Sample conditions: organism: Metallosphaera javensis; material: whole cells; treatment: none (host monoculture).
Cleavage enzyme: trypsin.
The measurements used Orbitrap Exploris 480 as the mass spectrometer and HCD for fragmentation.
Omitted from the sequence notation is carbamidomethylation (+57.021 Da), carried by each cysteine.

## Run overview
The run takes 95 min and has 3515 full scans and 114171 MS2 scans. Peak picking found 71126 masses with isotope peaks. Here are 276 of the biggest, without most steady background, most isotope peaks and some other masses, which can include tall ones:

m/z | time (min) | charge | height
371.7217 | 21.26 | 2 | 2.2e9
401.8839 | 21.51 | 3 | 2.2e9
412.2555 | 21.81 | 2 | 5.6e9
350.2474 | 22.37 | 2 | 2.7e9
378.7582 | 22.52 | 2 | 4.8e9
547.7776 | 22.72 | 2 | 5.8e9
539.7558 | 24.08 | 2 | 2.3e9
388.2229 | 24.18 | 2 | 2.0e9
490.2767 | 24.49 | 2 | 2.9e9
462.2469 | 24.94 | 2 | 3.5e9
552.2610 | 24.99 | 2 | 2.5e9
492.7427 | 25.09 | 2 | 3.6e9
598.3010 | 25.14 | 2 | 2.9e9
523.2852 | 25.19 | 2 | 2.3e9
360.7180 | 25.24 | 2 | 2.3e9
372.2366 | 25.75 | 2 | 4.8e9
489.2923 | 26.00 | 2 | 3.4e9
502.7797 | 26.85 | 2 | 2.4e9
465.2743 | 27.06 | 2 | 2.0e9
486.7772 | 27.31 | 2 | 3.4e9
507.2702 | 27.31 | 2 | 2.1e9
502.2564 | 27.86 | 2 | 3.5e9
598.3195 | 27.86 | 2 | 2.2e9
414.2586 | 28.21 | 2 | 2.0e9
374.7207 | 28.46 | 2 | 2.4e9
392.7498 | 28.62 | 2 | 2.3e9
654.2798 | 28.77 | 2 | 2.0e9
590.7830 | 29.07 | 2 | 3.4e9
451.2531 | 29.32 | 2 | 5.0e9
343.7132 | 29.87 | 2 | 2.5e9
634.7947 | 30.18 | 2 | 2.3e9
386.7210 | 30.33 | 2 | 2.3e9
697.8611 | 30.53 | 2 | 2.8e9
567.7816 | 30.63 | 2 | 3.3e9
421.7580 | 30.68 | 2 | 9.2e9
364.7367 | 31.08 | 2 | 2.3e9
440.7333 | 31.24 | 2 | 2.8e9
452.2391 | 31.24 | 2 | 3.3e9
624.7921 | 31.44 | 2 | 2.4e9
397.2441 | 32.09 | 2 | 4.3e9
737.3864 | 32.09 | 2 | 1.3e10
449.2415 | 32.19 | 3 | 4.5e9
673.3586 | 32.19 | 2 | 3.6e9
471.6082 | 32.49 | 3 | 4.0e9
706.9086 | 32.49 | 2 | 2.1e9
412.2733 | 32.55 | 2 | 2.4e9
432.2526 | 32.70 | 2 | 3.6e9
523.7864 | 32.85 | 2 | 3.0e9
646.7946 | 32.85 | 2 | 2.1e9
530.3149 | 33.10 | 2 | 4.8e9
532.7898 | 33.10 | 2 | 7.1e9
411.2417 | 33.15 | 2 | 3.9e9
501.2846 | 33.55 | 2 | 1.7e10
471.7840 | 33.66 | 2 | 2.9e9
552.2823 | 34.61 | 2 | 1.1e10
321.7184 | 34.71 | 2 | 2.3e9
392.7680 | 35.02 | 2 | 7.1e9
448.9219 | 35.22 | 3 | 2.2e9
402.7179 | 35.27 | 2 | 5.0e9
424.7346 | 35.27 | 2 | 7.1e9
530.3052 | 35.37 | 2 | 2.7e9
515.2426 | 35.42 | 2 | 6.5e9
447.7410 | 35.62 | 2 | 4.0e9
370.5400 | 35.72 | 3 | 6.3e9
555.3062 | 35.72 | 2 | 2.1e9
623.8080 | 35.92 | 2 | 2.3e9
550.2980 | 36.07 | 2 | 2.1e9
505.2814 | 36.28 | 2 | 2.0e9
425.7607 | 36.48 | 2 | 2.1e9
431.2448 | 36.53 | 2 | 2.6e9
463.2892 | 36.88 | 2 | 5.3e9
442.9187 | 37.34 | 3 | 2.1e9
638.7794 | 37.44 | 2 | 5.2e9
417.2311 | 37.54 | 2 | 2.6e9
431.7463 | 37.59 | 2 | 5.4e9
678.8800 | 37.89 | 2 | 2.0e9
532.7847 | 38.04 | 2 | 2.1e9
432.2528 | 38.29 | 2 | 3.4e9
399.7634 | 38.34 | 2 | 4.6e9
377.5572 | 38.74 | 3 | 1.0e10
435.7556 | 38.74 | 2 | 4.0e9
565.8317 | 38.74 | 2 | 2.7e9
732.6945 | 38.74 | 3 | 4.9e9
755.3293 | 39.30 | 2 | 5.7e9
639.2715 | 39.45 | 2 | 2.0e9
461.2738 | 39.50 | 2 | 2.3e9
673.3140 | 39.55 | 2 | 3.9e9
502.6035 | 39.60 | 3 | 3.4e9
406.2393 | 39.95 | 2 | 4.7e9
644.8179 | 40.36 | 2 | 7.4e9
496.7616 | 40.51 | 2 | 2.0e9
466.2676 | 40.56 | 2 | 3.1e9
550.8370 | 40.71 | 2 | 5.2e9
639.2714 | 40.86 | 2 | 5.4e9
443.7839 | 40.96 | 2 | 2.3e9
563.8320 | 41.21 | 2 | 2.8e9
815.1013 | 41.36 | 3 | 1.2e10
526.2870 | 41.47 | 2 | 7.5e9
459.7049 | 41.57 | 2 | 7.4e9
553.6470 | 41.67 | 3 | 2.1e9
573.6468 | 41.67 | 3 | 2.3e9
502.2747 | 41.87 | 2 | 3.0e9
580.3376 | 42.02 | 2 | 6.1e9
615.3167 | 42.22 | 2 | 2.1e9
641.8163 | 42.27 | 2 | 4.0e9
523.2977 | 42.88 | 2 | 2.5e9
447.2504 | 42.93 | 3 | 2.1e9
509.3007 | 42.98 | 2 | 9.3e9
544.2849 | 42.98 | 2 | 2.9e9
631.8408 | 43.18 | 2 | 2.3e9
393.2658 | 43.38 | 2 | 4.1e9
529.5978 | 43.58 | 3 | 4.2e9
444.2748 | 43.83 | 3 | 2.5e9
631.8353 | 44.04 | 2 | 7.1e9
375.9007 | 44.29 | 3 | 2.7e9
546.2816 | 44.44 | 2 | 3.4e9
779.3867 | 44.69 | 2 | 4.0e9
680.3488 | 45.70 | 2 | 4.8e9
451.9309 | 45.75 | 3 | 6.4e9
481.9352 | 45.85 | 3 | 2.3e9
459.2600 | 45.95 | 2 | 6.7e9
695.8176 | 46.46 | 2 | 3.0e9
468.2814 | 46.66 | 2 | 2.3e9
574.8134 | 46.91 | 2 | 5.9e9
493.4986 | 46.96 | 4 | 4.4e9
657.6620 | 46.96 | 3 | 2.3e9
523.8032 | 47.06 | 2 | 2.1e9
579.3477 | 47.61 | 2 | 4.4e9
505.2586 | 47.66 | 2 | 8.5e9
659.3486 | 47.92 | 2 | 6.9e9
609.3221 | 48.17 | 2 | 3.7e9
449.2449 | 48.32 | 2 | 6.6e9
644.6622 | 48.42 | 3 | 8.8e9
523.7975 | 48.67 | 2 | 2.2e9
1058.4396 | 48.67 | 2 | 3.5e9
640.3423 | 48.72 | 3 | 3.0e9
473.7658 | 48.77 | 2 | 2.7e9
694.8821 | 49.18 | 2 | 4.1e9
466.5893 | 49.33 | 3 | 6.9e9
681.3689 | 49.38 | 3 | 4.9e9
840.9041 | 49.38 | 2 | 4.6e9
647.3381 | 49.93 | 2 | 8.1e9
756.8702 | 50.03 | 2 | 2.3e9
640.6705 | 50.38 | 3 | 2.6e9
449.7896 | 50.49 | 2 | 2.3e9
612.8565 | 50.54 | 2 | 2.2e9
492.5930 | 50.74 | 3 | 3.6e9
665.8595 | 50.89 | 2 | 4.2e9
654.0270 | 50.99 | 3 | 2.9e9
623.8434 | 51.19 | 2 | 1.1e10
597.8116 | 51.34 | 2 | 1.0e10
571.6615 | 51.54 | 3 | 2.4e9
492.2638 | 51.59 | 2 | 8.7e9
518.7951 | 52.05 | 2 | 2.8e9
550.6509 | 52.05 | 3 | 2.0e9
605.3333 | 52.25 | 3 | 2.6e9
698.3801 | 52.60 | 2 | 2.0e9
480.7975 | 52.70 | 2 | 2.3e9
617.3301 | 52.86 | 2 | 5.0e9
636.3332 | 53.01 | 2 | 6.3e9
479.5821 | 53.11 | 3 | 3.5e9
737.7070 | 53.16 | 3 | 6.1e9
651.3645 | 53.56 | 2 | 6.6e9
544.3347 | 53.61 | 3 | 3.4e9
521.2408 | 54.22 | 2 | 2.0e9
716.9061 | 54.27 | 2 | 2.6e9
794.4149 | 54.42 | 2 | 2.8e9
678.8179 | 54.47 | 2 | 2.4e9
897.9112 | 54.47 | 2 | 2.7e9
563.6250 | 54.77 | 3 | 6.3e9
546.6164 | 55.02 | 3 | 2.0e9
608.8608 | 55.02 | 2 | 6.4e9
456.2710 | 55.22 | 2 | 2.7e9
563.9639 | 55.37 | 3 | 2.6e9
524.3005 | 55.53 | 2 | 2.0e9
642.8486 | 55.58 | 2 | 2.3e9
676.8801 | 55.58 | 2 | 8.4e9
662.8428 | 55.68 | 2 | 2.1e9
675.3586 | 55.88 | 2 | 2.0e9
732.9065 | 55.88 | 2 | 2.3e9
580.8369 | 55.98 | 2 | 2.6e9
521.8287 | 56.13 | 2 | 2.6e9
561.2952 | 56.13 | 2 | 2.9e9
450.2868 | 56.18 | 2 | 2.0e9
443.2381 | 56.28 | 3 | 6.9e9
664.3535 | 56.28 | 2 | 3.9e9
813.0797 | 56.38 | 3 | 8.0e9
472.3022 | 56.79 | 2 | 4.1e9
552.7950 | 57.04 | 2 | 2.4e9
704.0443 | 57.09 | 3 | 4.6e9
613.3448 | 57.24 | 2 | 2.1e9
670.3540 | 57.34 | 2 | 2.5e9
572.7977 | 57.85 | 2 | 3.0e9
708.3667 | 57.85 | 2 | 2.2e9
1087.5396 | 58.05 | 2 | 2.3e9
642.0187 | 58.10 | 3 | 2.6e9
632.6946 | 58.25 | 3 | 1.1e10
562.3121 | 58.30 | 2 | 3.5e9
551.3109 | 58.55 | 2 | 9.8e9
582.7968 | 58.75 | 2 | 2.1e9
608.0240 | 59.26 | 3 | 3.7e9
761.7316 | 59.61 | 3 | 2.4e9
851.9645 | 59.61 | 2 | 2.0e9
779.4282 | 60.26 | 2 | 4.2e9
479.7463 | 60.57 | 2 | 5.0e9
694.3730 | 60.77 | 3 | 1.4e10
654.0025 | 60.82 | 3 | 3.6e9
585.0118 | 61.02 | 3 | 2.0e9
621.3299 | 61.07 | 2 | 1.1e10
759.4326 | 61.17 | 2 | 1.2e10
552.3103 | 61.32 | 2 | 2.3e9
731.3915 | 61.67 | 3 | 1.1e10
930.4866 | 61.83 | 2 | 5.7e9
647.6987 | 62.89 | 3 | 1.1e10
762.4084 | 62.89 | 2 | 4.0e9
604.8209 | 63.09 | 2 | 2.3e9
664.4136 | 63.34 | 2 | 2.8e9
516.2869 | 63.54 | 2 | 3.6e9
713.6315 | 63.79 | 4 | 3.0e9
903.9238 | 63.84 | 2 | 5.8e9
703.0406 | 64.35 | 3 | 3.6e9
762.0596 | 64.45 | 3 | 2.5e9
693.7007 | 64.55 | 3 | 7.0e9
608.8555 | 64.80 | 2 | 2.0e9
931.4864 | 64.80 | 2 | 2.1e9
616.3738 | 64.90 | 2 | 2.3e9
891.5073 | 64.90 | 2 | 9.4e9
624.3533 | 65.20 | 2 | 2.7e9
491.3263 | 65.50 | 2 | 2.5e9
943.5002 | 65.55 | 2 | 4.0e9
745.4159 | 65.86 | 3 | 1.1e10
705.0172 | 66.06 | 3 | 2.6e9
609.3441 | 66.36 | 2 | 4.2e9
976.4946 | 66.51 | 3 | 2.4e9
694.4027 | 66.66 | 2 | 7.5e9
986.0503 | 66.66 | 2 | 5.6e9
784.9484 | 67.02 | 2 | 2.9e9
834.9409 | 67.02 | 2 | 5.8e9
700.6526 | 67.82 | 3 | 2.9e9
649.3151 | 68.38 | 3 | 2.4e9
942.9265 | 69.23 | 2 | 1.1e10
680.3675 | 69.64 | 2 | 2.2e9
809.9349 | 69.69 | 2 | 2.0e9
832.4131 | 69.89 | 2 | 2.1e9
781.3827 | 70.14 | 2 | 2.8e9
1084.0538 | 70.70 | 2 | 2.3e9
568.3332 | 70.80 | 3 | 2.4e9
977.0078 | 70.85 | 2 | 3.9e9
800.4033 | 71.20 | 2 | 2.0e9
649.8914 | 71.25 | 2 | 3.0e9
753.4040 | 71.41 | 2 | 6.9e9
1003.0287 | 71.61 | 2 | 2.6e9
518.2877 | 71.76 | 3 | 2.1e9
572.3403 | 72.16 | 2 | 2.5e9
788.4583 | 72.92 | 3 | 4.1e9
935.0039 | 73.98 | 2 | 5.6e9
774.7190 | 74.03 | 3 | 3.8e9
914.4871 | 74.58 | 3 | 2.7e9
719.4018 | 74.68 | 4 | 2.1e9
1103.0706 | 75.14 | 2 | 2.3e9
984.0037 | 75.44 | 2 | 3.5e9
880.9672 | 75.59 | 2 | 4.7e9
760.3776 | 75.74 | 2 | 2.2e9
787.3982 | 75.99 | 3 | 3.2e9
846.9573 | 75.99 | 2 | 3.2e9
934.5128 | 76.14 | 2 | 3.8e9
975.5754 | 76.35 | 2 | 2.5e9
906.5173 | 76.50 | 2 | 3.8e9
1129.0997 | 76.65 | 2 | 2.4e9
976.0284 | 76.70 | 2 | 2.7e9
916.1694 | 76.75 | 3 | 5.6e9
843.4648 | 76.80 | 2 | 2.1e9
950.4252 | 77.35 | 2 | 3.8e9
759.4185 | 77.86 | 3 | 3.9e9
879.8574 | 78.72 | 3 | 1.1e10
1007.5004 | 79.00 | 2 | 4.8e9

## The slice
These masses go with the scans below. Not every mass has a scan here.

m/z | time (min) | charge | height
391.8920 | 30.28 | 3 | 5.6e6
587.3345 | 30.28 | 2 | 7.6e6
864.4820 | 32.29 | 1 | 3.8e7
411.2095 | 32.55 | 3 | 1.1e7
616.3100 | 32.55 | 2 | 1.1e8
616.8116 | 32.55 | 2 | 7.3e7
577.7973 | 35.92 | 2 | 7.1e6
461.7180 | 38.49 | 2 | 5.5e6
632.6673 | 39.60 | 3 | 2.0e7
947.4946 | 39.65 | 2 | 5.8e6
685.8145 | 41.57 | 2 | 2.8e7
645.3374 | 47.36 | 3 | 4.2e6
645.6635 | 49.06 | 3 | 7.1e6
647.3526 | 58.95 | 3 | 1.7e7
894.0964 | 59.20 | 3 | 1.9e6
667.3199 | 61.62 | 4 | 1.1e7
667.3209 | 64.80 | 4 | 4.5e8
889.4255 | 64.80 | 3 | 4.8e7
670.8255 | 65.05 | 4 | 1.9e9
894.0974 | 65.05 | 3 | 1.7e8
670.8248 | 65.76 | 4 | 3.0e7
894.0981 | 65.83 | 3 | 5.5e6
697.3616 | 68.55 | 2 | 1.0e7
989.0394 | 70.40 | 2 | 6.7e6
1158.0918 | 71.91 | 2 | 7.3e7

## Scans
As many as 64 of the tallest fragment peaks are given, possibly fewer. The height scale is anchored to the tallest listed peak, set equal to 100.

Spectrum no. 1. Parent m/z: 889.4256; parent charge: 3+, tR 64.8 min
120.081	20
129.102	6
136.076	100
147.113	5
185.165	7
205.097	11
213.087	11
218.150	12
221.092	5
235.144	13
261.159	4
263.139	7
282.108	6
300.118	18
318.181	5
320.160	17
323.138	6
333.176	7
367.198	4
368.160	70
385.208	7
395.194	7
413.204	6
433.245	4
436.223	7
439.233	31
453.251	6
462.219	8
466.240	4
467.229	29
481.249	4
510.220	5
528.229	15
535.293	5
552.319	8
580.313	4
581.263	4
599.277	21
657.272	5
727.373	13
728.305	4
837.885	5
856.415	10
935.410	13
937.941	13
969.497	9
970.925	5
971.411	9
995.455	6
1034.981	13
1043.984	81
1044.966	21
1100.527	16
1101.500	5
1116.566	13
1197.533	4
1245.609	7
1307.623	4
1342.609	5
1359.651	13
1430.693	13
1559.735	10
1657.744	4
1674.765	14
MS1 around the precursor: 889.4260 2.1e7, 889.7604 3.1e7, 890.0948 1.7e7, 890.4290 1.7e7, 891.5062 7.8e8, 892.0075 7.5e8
Peaks accounted for: no ion series assigned
Leading candidate: not identified

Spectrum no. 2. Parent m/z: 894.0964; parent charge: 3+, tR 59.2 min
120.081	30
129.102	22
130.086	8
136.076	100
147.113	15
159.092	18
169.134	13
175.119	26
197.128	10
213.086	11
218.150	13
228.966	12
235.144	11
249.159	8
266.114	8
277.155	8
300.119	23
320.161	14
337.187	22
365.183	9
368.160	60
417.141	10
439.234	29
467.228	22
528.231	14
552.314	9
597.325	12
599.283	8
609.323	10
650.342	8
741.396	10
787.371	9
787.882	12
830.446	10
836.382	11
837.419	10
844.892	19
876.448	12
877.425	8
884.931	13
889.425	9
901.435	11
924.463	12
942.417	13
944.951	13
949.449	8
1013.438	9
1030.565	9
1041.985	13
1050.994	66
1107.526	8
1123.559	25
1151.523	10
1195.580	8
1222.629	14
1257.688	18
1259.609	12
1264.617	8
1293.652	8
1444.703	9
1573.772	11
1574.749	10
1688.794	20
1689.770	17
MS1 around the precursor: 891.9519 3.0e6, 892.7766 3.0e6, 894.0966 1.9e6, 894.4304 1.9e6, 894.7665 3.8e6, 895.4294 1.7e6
Peaks accounted for: no ion series assigned
Leading candidate: unassigned

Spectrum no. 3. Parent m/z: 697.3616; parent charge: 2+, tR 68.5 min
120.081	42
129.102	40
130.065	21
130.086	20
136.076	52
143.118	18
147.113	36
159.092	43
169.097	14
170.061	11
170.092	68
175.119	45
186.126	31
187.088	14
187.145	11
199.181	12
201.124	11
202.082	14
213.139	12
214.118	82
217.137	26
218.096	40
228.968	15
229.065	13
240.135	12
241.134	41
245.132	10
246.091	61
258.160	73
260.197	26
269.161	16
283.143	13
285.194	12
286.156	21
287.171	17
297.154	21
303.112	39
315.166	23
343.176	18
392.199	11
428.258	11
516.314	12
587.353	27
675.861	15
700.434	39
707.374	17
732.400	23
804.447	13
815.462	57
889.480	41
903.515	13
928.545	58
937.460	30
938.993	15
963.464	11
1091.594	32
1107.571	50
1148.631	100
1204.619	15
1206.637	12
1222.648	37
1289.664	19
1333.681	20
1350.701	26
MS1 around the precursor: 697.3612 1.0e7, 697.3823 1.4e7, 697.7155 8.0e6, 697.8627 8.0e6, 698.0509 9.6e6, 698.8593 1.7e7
Peaks accounted for: {"y1 +R": 175.119, "y4 +IID": 516.314, "y5 +A": 587.353, "y6 +L": 700.434, "y7 +D": 815.462, "y8 +L": 928.545, "y10 +GY": 1148.631, "b2 +NM": 246.091, "b3 +G": 303.112, "b2-NH3": 229.065, "a2": 218.096, "Imm-Y": 136.076}
Leading candidate: NMGYLDLAIIDR - very high, 99%

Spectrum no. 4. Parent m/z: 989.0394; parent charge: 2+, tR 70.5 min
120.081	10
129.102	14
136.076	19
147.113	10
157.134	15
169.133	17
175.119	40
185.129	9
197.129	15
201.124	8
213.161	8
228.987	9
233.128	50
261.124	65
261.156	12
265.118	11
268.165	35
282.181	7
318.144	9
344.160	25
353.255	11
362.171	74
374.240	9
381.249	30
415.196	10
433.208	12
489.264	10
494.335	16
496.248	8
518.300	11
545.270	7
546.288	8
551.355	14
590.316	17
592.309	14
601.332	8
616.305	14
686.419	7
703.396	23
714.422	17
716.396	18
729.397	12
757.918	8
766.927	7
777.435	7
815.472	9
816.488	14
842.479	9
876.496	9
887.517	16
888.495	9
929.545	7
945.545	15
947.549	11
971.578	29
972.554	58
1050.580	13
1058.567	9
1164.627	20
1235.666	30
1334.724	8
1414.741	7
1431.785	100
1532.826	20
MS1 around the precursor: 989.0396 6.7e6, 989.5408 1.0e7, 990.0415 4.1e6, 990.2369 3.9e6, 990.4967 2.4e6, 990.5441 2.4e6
Peaks accounted for: {"y1 +K": 147.113, "y2 +N": 261.156, "y3 +L": 374.240, "y4 +D": 489.264, "y5 +T": 590.316, "y6 +I": 703.396, "y7 +I": 816.488, "y8 +A": 887.517, "y9 +Y": 1050.580, "y10 +N": 1164.627, "y11 +A": 1235.666, "y12 +V": 1334.724, "y13 +P": 1431.785, "y13++": 716.396, "y14 +T": 1532.826, "y14++": 766.927, "b2 +AL": 185.129, "b3 +P": 282.181, "b5 +YT": 546.288, "y1-H2O": 129.102, "y13-NH3": 1414.741, "y14-H2O++": 757.918, "a2": 157.134, "a5": 518.300, "int. PVA": 268.165, "int. PYT-H2O": 344.160, "int. PYT": 362.171, "int. PVANY": 545.270, "int. PVANYA": 616.305, "Imm-Y": 136.076}
Leading candidate: ALPYTPVANYAIITDLNK - very high, 99%

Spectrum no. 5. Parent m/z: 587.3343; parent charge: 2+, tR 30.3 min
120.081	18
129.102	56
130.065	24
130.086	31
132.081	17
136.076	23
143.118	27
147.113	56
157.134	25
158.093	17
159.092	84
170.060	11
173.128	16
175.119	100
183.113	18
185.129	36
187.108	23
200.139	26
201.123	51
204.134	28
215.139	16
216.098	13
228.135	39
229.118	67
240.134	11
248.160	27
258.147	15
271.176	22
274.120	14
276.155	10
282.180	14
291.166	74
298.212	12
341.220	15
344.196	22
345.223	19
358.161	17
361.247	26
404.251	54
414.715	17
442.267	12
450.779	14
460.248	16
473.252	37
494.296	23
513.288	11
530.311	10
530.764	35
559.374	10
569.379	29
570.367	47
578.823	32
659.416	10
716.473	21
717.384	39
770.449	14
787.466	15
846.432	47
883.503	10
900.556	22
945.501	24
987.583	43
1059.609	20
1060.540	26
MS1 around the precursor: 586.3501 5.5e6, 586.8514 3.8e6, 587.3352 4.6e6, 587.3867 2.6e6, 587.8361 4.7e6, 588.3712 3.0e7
Peaks accounted for: {"y1 +K": 147.113, "y2 +E": 276.155, "y5 +K[+14.0157]LQ": 659.416, "y6 +Q": 787.466, "y7 +L": 900.556, "y7++": 450.779, "y8 +S": 987.583, "y8++": 494.296, "b2 +WS": 274.120, "b6": 770.449, "y1-H2O": 129.102, "y1-NH3": 130.086, "y2-H2O": 258.147, "y7-NH3++": 442.267, "p-NH3++": 578.823, "Imm-W": 159.092}
Leading candidate: WSLQK[+14.0157]LQEK - high, 85%; none of these - very low, 15%

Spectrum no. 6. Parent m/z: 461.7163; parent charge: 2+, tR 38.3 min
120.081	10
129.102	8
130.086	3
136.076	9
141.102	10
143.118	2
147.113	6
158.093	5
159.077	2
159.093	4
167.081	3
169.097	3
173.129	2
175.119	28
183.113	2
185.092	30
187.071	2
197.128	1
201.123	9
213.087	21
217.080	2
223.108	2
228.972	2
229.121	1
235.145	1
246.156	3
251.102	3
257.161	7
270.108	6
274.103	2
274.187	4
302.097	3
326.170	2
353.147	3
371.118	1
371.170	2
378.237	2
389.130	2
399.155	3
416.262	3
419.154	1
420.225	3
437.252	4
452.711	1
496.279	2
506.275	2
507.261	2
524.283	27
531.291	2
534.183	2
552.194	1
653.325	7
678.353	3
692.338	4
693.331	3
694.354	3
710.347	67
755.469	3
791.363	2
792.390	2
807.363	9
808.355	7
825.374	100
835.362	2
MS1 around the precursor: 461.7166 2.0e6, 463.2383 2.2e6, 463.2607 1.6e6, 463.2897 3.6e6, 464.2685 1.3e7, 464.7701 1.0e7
Peaks accounted for: {"y1 +R": 175.119, "y2 +V": 274.187, "y3 +Y": 437.252, "y4 +S": 524.283, "y5 +E": 653.325, "y6 +G": 710.347, "y7 +D": 825.374, "b2 +PD": 213.087, "b3 +G": 270.108, "b4 +E": 399.155, "y1-NH3": 158.093, "y2-NH3": 257.161, "y3-NH3": 420.225, "y4-H2O": 506.275, "y4-NH3": 507.261, "y6-H2O": 692.338, "y7-H2O": 807.363, "a2": 185.092, "p-H2O++": 452.711, "int. GE-CO": 159.077, "int. GE": 187.071, "int. ES": 217.080, "int. SY-CO": 223.108, "int. SY": 251.102, "int. GES": 274.103, "int. DGE": 302.097, "int. DGES": 389.130, "Imm-Y": 136.076}
Leading candidate: PDGESYVR - very high, 99%

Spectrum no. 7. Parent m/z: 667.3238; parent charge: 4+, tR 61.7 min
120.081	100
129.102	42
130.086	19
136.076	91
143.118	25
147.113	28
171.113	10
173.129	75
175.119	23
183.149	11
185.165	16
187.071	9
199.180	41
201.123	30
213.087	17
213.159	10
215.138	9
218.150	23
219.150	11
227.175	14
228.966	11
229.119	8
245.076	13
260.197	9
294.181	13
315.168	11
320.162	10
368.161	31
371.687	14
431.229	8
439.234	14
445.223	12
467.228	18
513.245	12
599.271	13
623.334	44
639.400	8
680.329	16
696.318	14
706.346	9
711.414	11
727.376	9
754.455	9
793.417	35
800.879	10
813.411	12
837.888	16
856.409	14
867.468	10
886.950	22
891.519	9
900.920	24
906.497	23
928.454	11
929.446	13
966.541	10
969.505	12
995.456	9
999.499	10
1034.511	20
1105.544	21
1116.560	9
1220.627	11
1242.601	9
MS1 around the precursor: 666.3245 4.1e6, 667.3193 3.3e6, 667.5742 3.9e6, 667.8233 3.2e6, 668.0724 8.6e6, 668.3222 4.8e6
Peaks accounted for: no ion series assigned
Leading candidate: unknown

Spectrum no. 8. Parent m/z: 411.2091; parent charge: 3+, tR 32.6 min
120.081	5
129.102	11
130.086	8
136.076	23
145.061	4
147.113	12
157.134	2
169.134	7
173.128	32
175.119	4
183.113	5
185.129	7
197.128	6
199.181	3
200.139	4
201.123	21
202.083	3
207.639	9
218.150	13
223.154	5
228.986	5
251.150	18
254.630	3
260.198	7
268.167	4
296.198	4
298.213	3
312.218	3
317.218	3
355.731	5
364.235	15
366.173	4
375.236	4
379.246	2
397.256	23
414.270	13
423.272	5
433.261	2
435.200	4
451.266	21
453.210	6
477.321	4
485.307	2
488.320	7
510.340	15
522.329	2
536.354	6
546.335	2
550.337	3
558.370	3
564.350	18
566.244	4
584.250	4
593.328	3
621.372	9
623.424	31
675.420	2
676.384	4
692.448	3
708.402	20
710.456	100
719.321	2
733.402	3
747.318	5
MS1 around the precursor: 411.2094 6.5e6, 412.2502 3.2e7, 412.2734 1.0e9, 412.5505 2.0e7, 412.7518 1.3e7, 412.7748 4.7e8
Peaks accounted for: {"y1 +K": 147.113, "y2 +A": 218.150, "y3 +V": 317.218, "y4 +P": 414.270, "y4++": 207.639, "y5 +A": 485.307, "b3 +DLH": 366.173, "b4 +S": 453.210, "b5 +M": 584.250, "b6 +Y": 747.318, "y1-H2O": 129.102, "y1-NH3": 130.086, "y2-H2O": 200.139, "b4-H2O": 435.200, "b5-H2O": 566.244, "a2": 201.123, "a6": 719.321, "int. APV": 268.167, "Imm-Y": 136.076}
Leading candidate: DLHSMYAPVAK - very high, 99%

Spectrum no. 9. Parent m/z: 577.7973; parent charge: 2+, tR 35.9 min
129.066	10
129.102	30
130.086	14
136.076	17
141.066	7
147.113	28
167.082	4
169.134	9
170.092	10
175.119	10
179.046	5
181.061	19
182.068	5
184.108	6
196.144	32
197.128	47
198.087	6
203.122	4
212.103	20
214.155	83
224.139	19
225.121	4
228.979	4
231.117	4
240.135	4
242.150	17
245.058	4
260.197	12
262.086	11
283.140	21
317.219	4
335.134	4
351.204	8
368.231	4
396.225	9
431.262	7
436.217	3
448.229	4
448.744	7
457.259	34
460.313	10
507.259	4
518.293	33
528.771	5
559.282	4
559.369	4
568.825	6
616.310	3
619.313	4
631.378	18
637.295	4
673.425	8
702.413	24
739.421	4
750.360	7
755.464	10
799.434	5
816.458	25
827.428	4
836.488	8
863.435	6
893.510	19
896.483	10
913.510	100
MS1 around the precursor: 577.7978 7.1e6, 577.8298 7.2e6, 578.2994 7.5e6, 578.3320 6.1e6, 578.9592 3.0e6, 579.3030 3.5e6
Peaks accounted for: {"y1 +K": 147.113, "y2 +I": 260.197, "y4 +SI": 460.313, "y6 +NV": 673.425, "y7 +Y": 836.488, "y8 +G": 893.510, "b2 +NM[+15.9949]": 262.086, "y1-H2O": 129.102, "y1-NH3": 130.086, "b2-CH4SO": 198.087, "b2-NH3": 245.058, "Imm-Y": 136.076}
Leading candidate: NM[+15.9949]GYNVSIIK - very high, 99%

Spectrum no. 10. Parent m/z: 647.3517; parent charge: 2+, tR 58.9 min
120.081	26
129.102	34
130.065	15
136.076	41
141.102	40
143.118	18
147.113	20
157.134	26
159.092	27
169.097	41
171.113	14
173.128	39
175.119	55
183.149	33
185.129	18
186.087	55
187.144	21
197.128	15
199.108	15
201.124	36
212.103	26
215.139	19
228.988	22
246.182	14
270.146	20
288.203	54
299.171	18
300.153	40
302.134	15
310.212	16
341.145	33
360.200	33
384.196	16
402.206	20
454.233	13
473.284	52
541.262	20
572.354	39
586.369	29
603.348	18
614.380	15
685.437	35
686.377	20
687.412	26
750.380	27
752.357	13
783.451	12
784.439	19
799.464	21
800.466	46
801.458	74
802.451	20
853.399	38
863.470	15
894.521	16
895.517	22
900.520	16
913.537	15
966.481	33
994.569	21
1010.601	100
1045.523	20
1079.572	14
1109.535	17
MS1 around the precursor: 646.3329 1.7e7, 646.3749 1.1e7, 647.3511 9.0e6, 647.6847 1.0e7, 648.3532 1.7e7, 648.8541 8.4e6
Peaks accounted for: no ion series assigned
Leading candidate: none found

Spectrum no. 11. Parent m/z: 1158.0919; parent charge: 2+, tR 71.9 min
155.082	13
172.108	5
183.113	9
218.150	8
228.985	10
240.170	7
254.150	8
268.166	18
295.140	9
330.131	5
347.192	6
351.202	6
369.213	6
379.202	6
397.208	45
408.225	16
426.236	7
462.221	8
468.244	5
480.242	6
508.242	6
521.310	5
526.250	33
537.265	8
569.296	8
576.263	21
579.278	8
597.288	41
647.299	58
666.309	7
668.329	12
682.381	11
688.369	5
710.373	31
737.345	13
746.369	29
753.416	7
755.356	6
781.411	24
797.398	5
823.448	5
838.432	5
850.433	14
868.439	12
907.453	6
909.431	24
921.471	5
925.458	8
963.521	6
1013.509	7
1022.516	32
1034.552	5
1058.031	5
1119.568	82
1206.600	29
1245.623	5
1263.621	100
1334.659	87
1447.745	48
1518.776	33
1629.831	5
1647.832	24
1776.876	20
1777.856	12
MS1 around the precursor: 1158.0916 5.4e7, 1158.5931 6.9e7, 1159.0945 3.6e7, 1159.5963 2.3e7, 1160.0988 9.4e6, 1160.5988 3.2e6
Peaks accounted for: {"y2 +AK": 218.150, "y3 +E": 347.192, "y4 +D": 462.221, "y5 +N": 576.263, "y6 +A": 647.299, "y7 +V": 746.369, "y8 +Y": 909.431, "y9 +L": 1022.516, "y10 +P": 1119.568, "y11 +S": 1206.600, "y12 +G": 1263.621, "y13 +A": 1334.659, "y14 +L": 1447.745, "y15 +A": 1518.776, "y16 +E": 1647.832, "y17 +E": 1776.876, "y21++": 1058.031, "b4": 369.213, "b5 +G": 426.236, "b8 +LEE": 797.398, "b9 +A": 868.439, "y20-H2O++": 1013.509, "b2-H2O": 183.113, "b3-H2O": 254.150, "b4-H2O": 351.202, "b5-H2O": 408.225, "b6-H2O": 521.310, "b9-H2O": 850.433, "b10-H2O": 963.521, "b11-H2O": 1034.552, "int. PG": 155.082, "int. PGL": 268.166, "int. EEA": 330.131, "int. PGLE": 397.208, "int. PGLEE": 526.250, "int. PGLEEA": 597.288}
Leading candidate: ISAPGLEEALAGSPLYVANDEAK - very high, 99%

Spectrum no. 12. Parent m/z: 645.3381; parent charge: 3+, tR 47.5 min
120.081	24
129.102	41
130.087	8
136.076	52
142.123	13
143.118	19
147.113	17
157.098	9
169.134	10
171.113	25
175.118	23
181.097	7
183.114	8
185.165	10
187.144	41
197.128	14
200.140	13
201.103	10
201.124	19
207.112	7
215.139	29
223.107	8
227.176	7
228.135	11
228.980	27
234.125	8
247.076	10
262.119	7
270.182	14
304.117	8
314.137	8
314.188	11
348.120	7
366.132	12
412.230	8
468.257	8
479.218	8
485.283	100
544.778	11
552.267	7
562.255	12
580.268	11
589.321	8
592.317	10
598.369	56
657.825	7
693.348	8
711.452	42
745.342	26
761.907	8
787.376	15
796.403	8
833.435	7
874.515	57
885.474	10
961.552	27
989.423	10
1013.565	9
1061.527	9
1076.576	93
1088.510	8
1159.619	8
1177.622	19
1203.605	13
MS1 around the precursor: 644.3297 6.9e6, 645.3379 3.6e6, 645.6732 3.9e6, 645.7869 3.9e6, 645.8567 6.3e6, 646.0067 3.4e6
Peaks accounted for: {"y1 +K": 147.113, "y11": 1203.605, "b2 +IG": 171.113, "b3 +V": 270.182, "y1-H2O": 129.102, "y1-NH3": 130.087, "y4-NH3++": 215.139, "y12-NH3++": 657.825, "a2": 143.118, "Imm-F": 120.081, "Imm-Y": 136.076}
Leading candidate: IGVVAYQGSFEEHALSVK - low, 60%; none of these - low, 40%
Apparently also in the isolation window: ITNSYILPGGVR, charge 2, m/z 645.36; its peaks: y1 175.118, y5 485.283, y6 598.369, y7 711.452, y8 874.515, y9 961.552

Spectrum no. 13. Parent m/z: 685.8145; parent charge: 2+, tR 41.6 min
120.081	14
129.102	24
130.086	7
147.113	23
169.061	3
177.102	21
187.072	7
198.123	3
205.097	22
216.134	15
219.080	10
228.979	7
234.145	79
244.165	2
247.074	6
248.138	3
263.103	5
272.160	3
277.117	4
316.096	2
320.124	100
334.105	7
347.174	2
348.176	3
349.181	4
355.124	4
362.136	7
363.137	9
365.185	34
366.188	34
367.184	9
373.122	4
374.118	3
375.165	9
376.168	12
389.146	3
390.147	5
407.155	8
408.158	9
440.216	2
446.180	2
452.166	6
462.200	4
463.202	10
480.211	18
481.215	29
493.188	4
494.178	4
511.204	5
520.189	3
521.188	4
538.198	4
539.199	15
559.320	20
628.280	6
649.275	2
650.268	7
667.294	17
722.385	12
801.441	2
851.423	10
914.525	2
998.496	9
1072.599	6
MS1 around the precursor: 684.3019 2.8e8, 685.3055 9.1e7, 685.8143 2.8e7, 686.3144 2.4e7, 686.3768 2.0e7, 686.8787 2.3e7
Peaks accounted for: {"y3 +SSR": 349.181, "y5 +PI": 559.320, "y6 +Y": 722.385, "y7 +E": 851.423, "y8 +F": 998.496, "b2 +EG": 187.072, "b2-H2O": 169.061, "b4-H2O": 355.124, "Imm-F": 120.081}
Leading candidate: EGGEFEYPISSR - high, 90%

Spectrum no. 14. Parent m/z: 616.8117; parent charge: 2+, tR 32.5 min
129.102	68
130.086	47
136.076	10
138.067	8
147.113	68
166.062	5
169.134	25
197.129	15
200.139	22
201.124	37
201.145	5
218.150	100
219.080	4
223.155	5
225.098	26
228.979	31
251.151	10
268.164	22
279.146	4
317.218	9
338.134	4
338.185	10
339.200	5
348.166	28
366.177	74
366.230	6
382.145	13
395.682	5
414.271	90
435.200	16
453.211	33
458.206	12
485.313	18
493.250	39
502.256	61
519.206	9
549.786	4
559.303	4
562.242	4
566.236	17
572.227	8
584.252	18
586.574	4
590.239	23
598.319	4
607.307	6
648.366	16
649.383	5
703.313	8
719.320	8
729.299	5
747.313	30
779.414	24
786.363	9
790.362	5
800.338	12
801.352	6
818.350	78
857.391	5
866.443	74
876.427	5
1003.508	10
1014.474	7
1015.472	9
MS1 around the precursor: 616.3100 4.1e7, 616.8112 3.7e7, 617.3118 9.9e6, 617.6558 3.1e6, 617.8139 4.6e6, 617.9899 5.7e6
Peaks accounted for: {"y1 +K": 147.113, "y2 +A": 218.150, "y3 +V": 317.218, "y4 +P": 414.271, "y5 +A": 485.313, "y6 +Y": 648.366, "y7 +M": 779.414, "y8 +S": 866.443, "y9 +H": 1003.508, "y9++": 502.256, "b3 +DLH": 366.177, "b4 +S": 453.211, "b5 +M": 584.252, "b6 +Y": 747.313, "b7 +A": 818.350, "b8++ +P": 458.206, "b9 +V": 1014.474, "y1-H2O": 129.102, "y1-NH3": 130.086, "y2-H2O": 200.139, "y9-H2O++": 493.250, "b3-H2O": 348.166, "b4-H2O": 435.200, "b5-H2O": 566.236, "b6-H2O": 729.299, "b7-H2O": 800.338, "a2": 201.124, "a3": 338.185, "a6": 719.320, "p-H2O++": 607.307, "int. PV-CO": 169.134, "int. PV": 197.129, "int. SM": 219.080, "int. LH-CO": 223.155, "int. HS": 225.098, "int. LH": 251.151, "int. APV": 268.164, "int. SMY": 382.145, "int. HSMY": 519.206, "Imm-Y": 136.076, "y2-H2O iso1": 201.145, "b9 iso1": 1015.472}
Leading candidate: DLHSMYAPVAK via the M+1 peak - very high, 99%

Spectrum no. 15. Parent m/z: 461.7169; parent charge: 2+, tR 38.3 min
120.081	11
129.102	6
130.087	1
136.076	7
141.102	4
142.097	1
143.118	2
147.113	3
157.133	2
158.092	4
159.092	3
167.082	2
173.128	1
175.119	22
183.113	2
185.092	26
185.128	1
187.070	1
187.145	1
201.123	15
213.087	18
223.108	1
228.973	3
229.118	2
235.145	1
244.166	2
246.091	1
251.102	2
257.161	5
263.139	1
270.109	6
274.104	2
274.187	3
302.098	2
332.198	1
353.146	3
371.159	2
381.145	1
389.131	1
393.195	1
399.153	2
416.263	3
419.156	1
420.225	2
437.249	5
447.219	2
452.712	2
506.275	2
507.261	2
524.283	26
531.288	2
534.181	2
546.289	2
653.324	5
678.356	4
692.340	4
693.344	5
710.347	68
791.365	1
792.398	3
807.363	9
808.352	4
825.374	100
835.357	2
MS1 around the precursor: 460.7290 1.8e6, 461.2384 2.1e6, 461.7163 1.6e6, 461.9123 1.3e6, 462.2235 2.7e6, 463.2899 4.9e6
The same precursor as scan 6 and at about the same time. Recurring here: scan 6's b4, y1, y2, y3, y4, y5, y6 and y7.
Peaks accounted for: {"y1 +R": 175.119, "y2 +V": 274.187, "y3 +Y": 437.249, "y4 +S": 524.283, "y5 +E": 653.324, "y6 +G": 710.347, "y7 +D": 825.374, "b2 +PD": 213.087, "b3 +G": 270.109, "b4 +E": 399.153, "y1-NH3": 158.092, "y2-NH3": 257.161, "y3-NH3": 420.225, "y4-H2O": 506.275, "y4-NH3": 507.261, "y6-H2O": 692.340, "y7-H2O": 807.363, "y7-NH3": 808.352, "b4-H2O": 381.145, "a2": 185.092, "a4": 371.159, "p-H2O++": 452.712, "int. GE": 187.070, "int. SY-CO": 223.108, "int. YV-CO": 235.145, "int. SY": 251.102, "int. YV": 263.139, "int. GES": 274.104, "int. DGE": 302.098, "int. DGES": 389.131, "Imm-Y": 136.076}
Leading candidate: PDGESYVR - very high, 99%

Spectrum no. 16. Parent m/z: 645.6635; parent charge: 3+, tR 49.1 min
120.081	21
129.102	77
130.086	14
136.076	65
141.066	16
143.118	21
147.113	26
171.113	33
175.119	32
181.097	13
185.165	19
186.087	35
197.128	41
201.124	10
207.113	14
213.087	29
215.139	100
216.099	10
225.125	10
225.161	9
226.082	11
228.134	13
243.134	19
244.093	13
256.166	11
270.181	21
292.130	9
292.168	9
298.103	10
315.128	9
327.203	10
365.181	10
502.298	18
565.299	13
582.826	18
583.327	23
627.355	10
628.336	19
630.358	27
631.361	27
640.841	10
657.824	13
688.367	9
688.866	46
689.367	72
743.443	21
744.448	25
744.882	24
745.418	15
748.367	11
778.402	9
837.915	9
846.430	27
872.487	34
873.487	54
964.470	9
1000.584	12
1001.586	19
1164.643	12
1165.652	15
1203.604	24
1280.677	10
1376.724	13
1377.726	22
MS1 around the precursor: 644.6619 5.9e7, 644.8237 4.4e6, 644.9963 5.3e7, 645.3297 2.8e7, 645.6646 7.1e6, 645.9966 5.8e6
Peaks accounted for: {"y1 +K": 147.113, "y11": 1203.604, "b2 +IG": 171.113, "b3 +V": 270.181, "y1-H2O": 129.102, "y1-NH3": 130.086, "y4-NH3++": 215.139, "y12-H2O++": 657.824, "a2": 143.118, "int. GVV": 256.166, "int. GSF": 292.130, "int. GVVA": 327.203, "Imm-F": 120.081, "Imm-Y": 136.076}
Leading candidate: IGVVAYQ[+0.9840]GSFEEHALSVK - low, 50%; LGIDADFNVMDIIEEIK - very low, 10%; none of these - low, 40%

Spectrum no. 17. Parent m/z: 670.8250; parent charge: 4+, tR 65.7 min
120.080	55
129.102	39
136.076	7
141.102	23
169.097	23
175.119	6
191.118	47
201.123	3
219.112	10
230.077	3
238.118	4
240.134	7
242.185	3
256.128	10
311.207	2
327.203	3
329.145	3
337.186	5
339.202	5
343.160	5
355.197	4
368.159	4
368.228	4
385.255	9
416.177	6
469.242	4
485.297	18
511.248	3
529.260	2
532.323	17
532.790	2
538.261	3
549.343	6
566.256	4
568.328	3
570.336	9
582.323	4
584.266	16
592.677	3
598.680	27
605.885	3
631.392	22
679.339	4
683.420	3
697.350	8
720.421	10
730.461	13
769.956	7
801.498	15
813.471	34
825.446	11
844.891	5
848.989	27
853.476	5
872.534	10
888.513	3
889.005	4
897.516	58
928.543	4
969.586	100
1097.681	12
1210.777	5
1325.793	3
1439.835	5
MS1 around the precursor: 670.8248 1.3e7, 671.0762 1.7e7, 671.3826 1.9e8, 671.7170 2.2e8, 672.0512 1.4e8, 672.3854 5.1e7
Peaks accounted for: no ion series assigned
Leading candidate: unknown

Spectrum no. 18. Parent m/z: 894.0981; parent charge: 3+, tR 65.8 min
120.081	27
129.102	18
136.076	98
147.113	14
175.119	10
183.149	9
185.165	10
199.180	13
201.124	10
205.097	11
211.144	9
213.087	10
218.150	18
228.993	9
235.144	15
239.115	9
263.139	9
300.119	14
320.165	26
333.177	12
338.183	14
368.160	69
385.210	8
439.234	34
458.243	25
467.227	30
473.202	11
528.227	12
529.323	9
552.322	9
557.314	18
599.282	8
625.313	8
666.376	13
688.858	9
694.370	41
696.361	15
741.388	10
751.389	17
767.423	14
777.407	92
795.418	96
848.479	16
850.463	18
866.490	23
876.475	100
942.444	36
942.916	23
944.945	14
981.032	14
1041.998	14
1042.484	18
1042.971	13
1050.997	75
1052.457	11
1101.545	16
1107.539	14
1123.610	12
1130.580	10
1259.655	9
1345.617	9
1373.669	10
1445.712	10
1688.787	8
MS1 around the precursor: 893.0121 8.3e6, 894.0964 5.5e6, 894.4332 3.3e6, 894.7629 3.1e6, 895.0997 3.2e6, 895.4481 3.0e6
Peaks accounted for: no ion series assigned
Leading candidate: no peptide assigned

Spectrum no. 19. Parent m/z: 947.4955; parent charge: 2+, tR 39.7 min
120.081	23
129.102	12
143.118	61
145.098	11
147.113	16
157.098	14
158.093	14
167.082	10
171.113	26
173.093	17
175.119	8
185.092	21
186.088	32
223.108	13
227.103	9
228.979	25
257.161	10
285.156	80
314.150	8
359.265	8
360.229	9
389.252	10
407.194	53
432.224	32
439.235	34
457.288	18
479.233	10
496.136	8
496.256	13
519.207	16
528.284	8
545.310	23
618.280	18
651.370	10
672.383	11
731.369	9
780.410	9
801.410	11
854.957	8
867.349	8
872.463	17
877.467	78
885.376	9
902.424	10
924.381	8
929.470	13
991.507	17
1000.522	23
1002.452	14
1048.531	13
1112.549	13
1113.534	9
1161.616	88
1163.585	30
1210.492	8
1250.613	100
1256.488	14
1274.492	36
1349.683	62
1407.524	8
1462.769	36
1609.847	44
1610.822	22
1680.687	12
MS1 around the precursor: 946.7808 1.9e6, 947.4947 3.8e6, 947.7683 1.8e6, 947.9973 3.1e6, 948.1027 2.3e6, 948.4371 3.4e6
Peaks accounted for: {"y1 +K": 147.113, "y4 +PGR": 457.288, "y6 +NT": 672.383, "y8 +AE": 872.463, "y9 +Q": 1000.522, "y10 +Y": 1163.585, "y11 +S": 1250.613, "y12 +V": 1349.683, "y13 +L": 1462.769, "y14 +F": 1609.847, "y15++ +V": 854.957, "b2 +NA": 186.088, "b3 +V": 285.156, "b4 +F": 432.224, "b5 +L": 545.310, "y1-H2O": 129.102, "b5-NH3": 528.284, "a2": 158.093, "a3": 257.161, "int. AV-CO": 143.118, "int. AV": 171.113, "int. VFL": 360.229, "Imm-F": 120.081}
Leading candidate: NAVFLVSYQAENTPGRK - very high, 99%

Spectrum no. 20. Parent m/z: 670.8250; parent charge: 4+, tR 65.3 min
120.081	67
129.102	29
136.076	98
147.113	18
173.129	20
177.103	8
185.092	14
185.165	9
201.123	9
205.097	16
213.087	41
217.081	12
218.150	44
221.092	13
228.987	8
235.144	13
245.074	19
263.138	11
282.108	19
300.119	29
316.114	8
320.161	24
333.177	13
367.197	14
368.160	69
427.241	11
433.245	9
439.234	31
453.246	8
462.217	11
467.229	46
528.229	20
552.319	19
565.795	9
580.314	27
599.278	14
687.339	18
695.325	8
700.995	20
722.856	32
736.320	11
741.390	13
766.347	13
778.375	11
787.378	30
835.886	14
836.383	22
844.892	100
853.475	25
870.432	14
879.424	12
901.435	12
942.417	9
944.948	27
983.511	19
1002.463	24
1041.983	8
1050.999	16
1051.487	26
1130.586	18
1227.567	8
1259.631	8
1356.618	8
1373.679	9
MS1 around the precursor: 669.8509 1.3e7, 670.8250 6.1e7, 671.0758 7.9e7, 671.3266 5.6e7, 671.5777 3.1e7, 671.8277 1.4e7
Peaks accounted for: no ion series assigned
Leading candidate: none found

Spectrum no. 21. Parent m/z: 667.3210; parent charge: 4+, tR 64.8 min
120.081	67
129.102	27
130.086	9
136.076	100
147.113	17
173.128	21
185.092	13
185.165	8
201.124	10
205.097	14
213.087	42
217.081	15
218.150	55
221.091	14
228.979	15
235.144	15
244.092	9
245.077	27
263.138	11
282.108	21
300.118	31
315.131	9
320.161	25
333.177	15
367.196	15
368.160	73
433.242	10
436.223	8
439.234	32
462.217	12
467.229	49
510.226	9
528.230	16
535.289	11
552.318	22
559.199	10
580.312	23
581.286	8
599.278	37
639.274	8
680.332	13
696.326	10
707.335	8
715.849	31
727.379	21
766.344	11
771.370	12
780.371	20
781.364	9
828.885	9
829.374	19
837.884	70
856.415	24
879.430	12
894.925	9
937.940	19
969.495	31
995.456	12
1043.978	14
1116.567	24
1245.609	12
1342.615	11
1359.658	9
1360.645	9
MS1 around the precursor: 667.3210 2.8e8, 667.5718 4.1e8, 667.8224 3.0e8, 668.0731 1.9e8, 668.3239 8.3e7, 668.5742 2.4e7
Peaks accounted for: no ion series assigned
Leading candidate: unknown

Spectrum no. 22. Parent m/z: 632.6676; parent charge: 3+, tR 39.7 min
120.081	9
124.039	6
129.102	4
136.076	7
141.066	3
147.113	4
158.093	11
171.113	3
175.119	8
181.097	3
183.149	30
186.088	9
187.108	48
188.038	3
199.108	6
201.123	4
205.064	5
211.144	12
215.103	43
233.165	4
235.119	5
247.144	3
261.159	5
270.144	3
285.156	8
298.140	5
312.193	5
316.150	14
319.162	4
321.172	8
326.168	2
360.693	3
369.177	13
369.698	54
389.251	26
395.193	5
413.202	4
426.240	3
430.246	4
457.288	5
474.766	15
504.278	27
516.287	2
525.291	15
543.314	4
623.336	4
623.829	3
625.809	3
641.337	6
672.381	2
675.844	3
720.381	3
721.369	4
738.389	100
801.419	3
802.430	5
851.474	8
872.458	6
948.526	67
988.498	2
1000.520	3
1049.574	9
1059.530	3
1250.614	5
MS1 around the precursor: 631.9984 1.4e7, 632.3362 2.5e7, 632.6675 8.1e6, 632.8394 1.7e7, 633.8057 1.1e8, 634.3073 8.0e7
Peaks accounted for: {"y1 +K": 147.113, "y4 +PGR": 457.288, "y6 +NT": 672.381, "y7 +E": 801.419, "y8 +A": 872.458, "y9 +Q": 1000.520, "y11 +SY": 1250.614, "y11++": 625.809, "b2 +NA": 186.088, "b3 +V": 285.156, "y1-H2O": 129.102, "a2": 158.093, "Imm-F": 120.081, "Imm-Y": 136.076}
Leading candidate: NAVFLVSYQAENTPGRK via the M+2 peak - high, 90%

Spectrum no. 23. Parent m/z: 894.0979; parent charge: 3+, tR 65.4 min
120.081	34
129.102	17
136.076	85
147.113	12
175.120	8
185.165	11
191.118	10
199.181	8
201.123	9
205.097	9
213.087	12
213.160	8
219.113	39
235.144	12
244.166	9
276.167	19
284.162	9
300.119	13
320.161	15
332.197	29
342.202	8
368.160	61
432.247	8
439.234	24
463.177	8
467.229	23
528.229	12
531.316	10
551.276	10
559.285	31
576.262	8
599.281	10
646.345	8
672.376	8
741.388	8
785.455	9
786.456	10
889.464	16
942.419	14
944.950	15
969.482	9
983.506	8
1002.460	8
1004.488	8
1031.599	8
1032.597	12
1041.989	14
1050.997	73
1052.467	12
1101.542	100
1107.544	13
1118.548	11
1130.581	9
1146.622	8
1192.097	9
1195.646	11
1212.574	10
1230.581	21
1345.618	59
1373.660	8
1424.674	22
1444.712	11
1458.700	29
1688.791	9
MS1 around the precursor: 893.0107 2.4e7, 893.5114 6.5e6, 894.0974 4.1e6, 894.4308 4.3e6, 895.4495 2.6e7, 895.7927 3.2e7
Peaks accounted for: no ion series assigned
Leading candidate: no reliable match

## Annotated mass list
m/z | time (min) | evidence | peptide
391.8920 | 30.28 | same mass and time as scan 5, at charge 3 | WSLQK[+14.0157]LQEK
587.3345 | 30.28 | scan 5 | WSLQK[+14.0157]LQEK
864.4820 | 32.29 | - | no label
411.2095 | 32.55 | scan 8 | DLHSMYAPVAK
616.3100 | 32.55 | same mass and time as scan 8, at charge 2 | DLHSMYAPVAK
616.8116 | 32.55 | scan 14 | DLHSMYAPVAK via the M+1 peak
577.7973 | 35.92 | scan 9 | NM[+15.9949]GYNVSIIK
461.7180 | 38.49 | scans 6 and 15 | PDGESYVR
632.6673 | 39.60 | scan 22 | NAVFLVSYQAENTPGRK via the M+2 peak
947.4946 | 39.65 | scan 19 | NAVFLVSYQAENTPGRK
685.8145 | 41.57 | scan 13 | EGGEFEYPISSR
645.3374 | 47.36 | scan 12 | IGVVAYQGSFEEHALSVK (uncertain)
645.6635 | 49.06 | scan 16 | IGVVAYQ[+0.9840]GSFEEHALSVK (uncertain)
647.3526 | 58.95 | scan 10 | no label
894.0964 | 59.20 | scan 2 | no label
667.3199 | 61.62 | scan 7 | no label
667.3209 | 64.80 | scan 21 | no label
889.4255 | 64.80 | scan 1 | no label
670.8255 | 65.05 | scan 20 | no label
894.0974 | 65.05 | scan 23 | no label
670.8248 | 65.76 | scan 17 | no label
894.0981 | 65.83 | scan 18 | no label
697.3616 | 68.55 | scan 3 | NMGYLDLAIIDR
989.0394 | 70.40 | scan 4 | ALPYTPVANYAIITDLNK
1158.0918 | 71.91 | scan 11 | ISAPGLEEALAGSPLYVANDEAK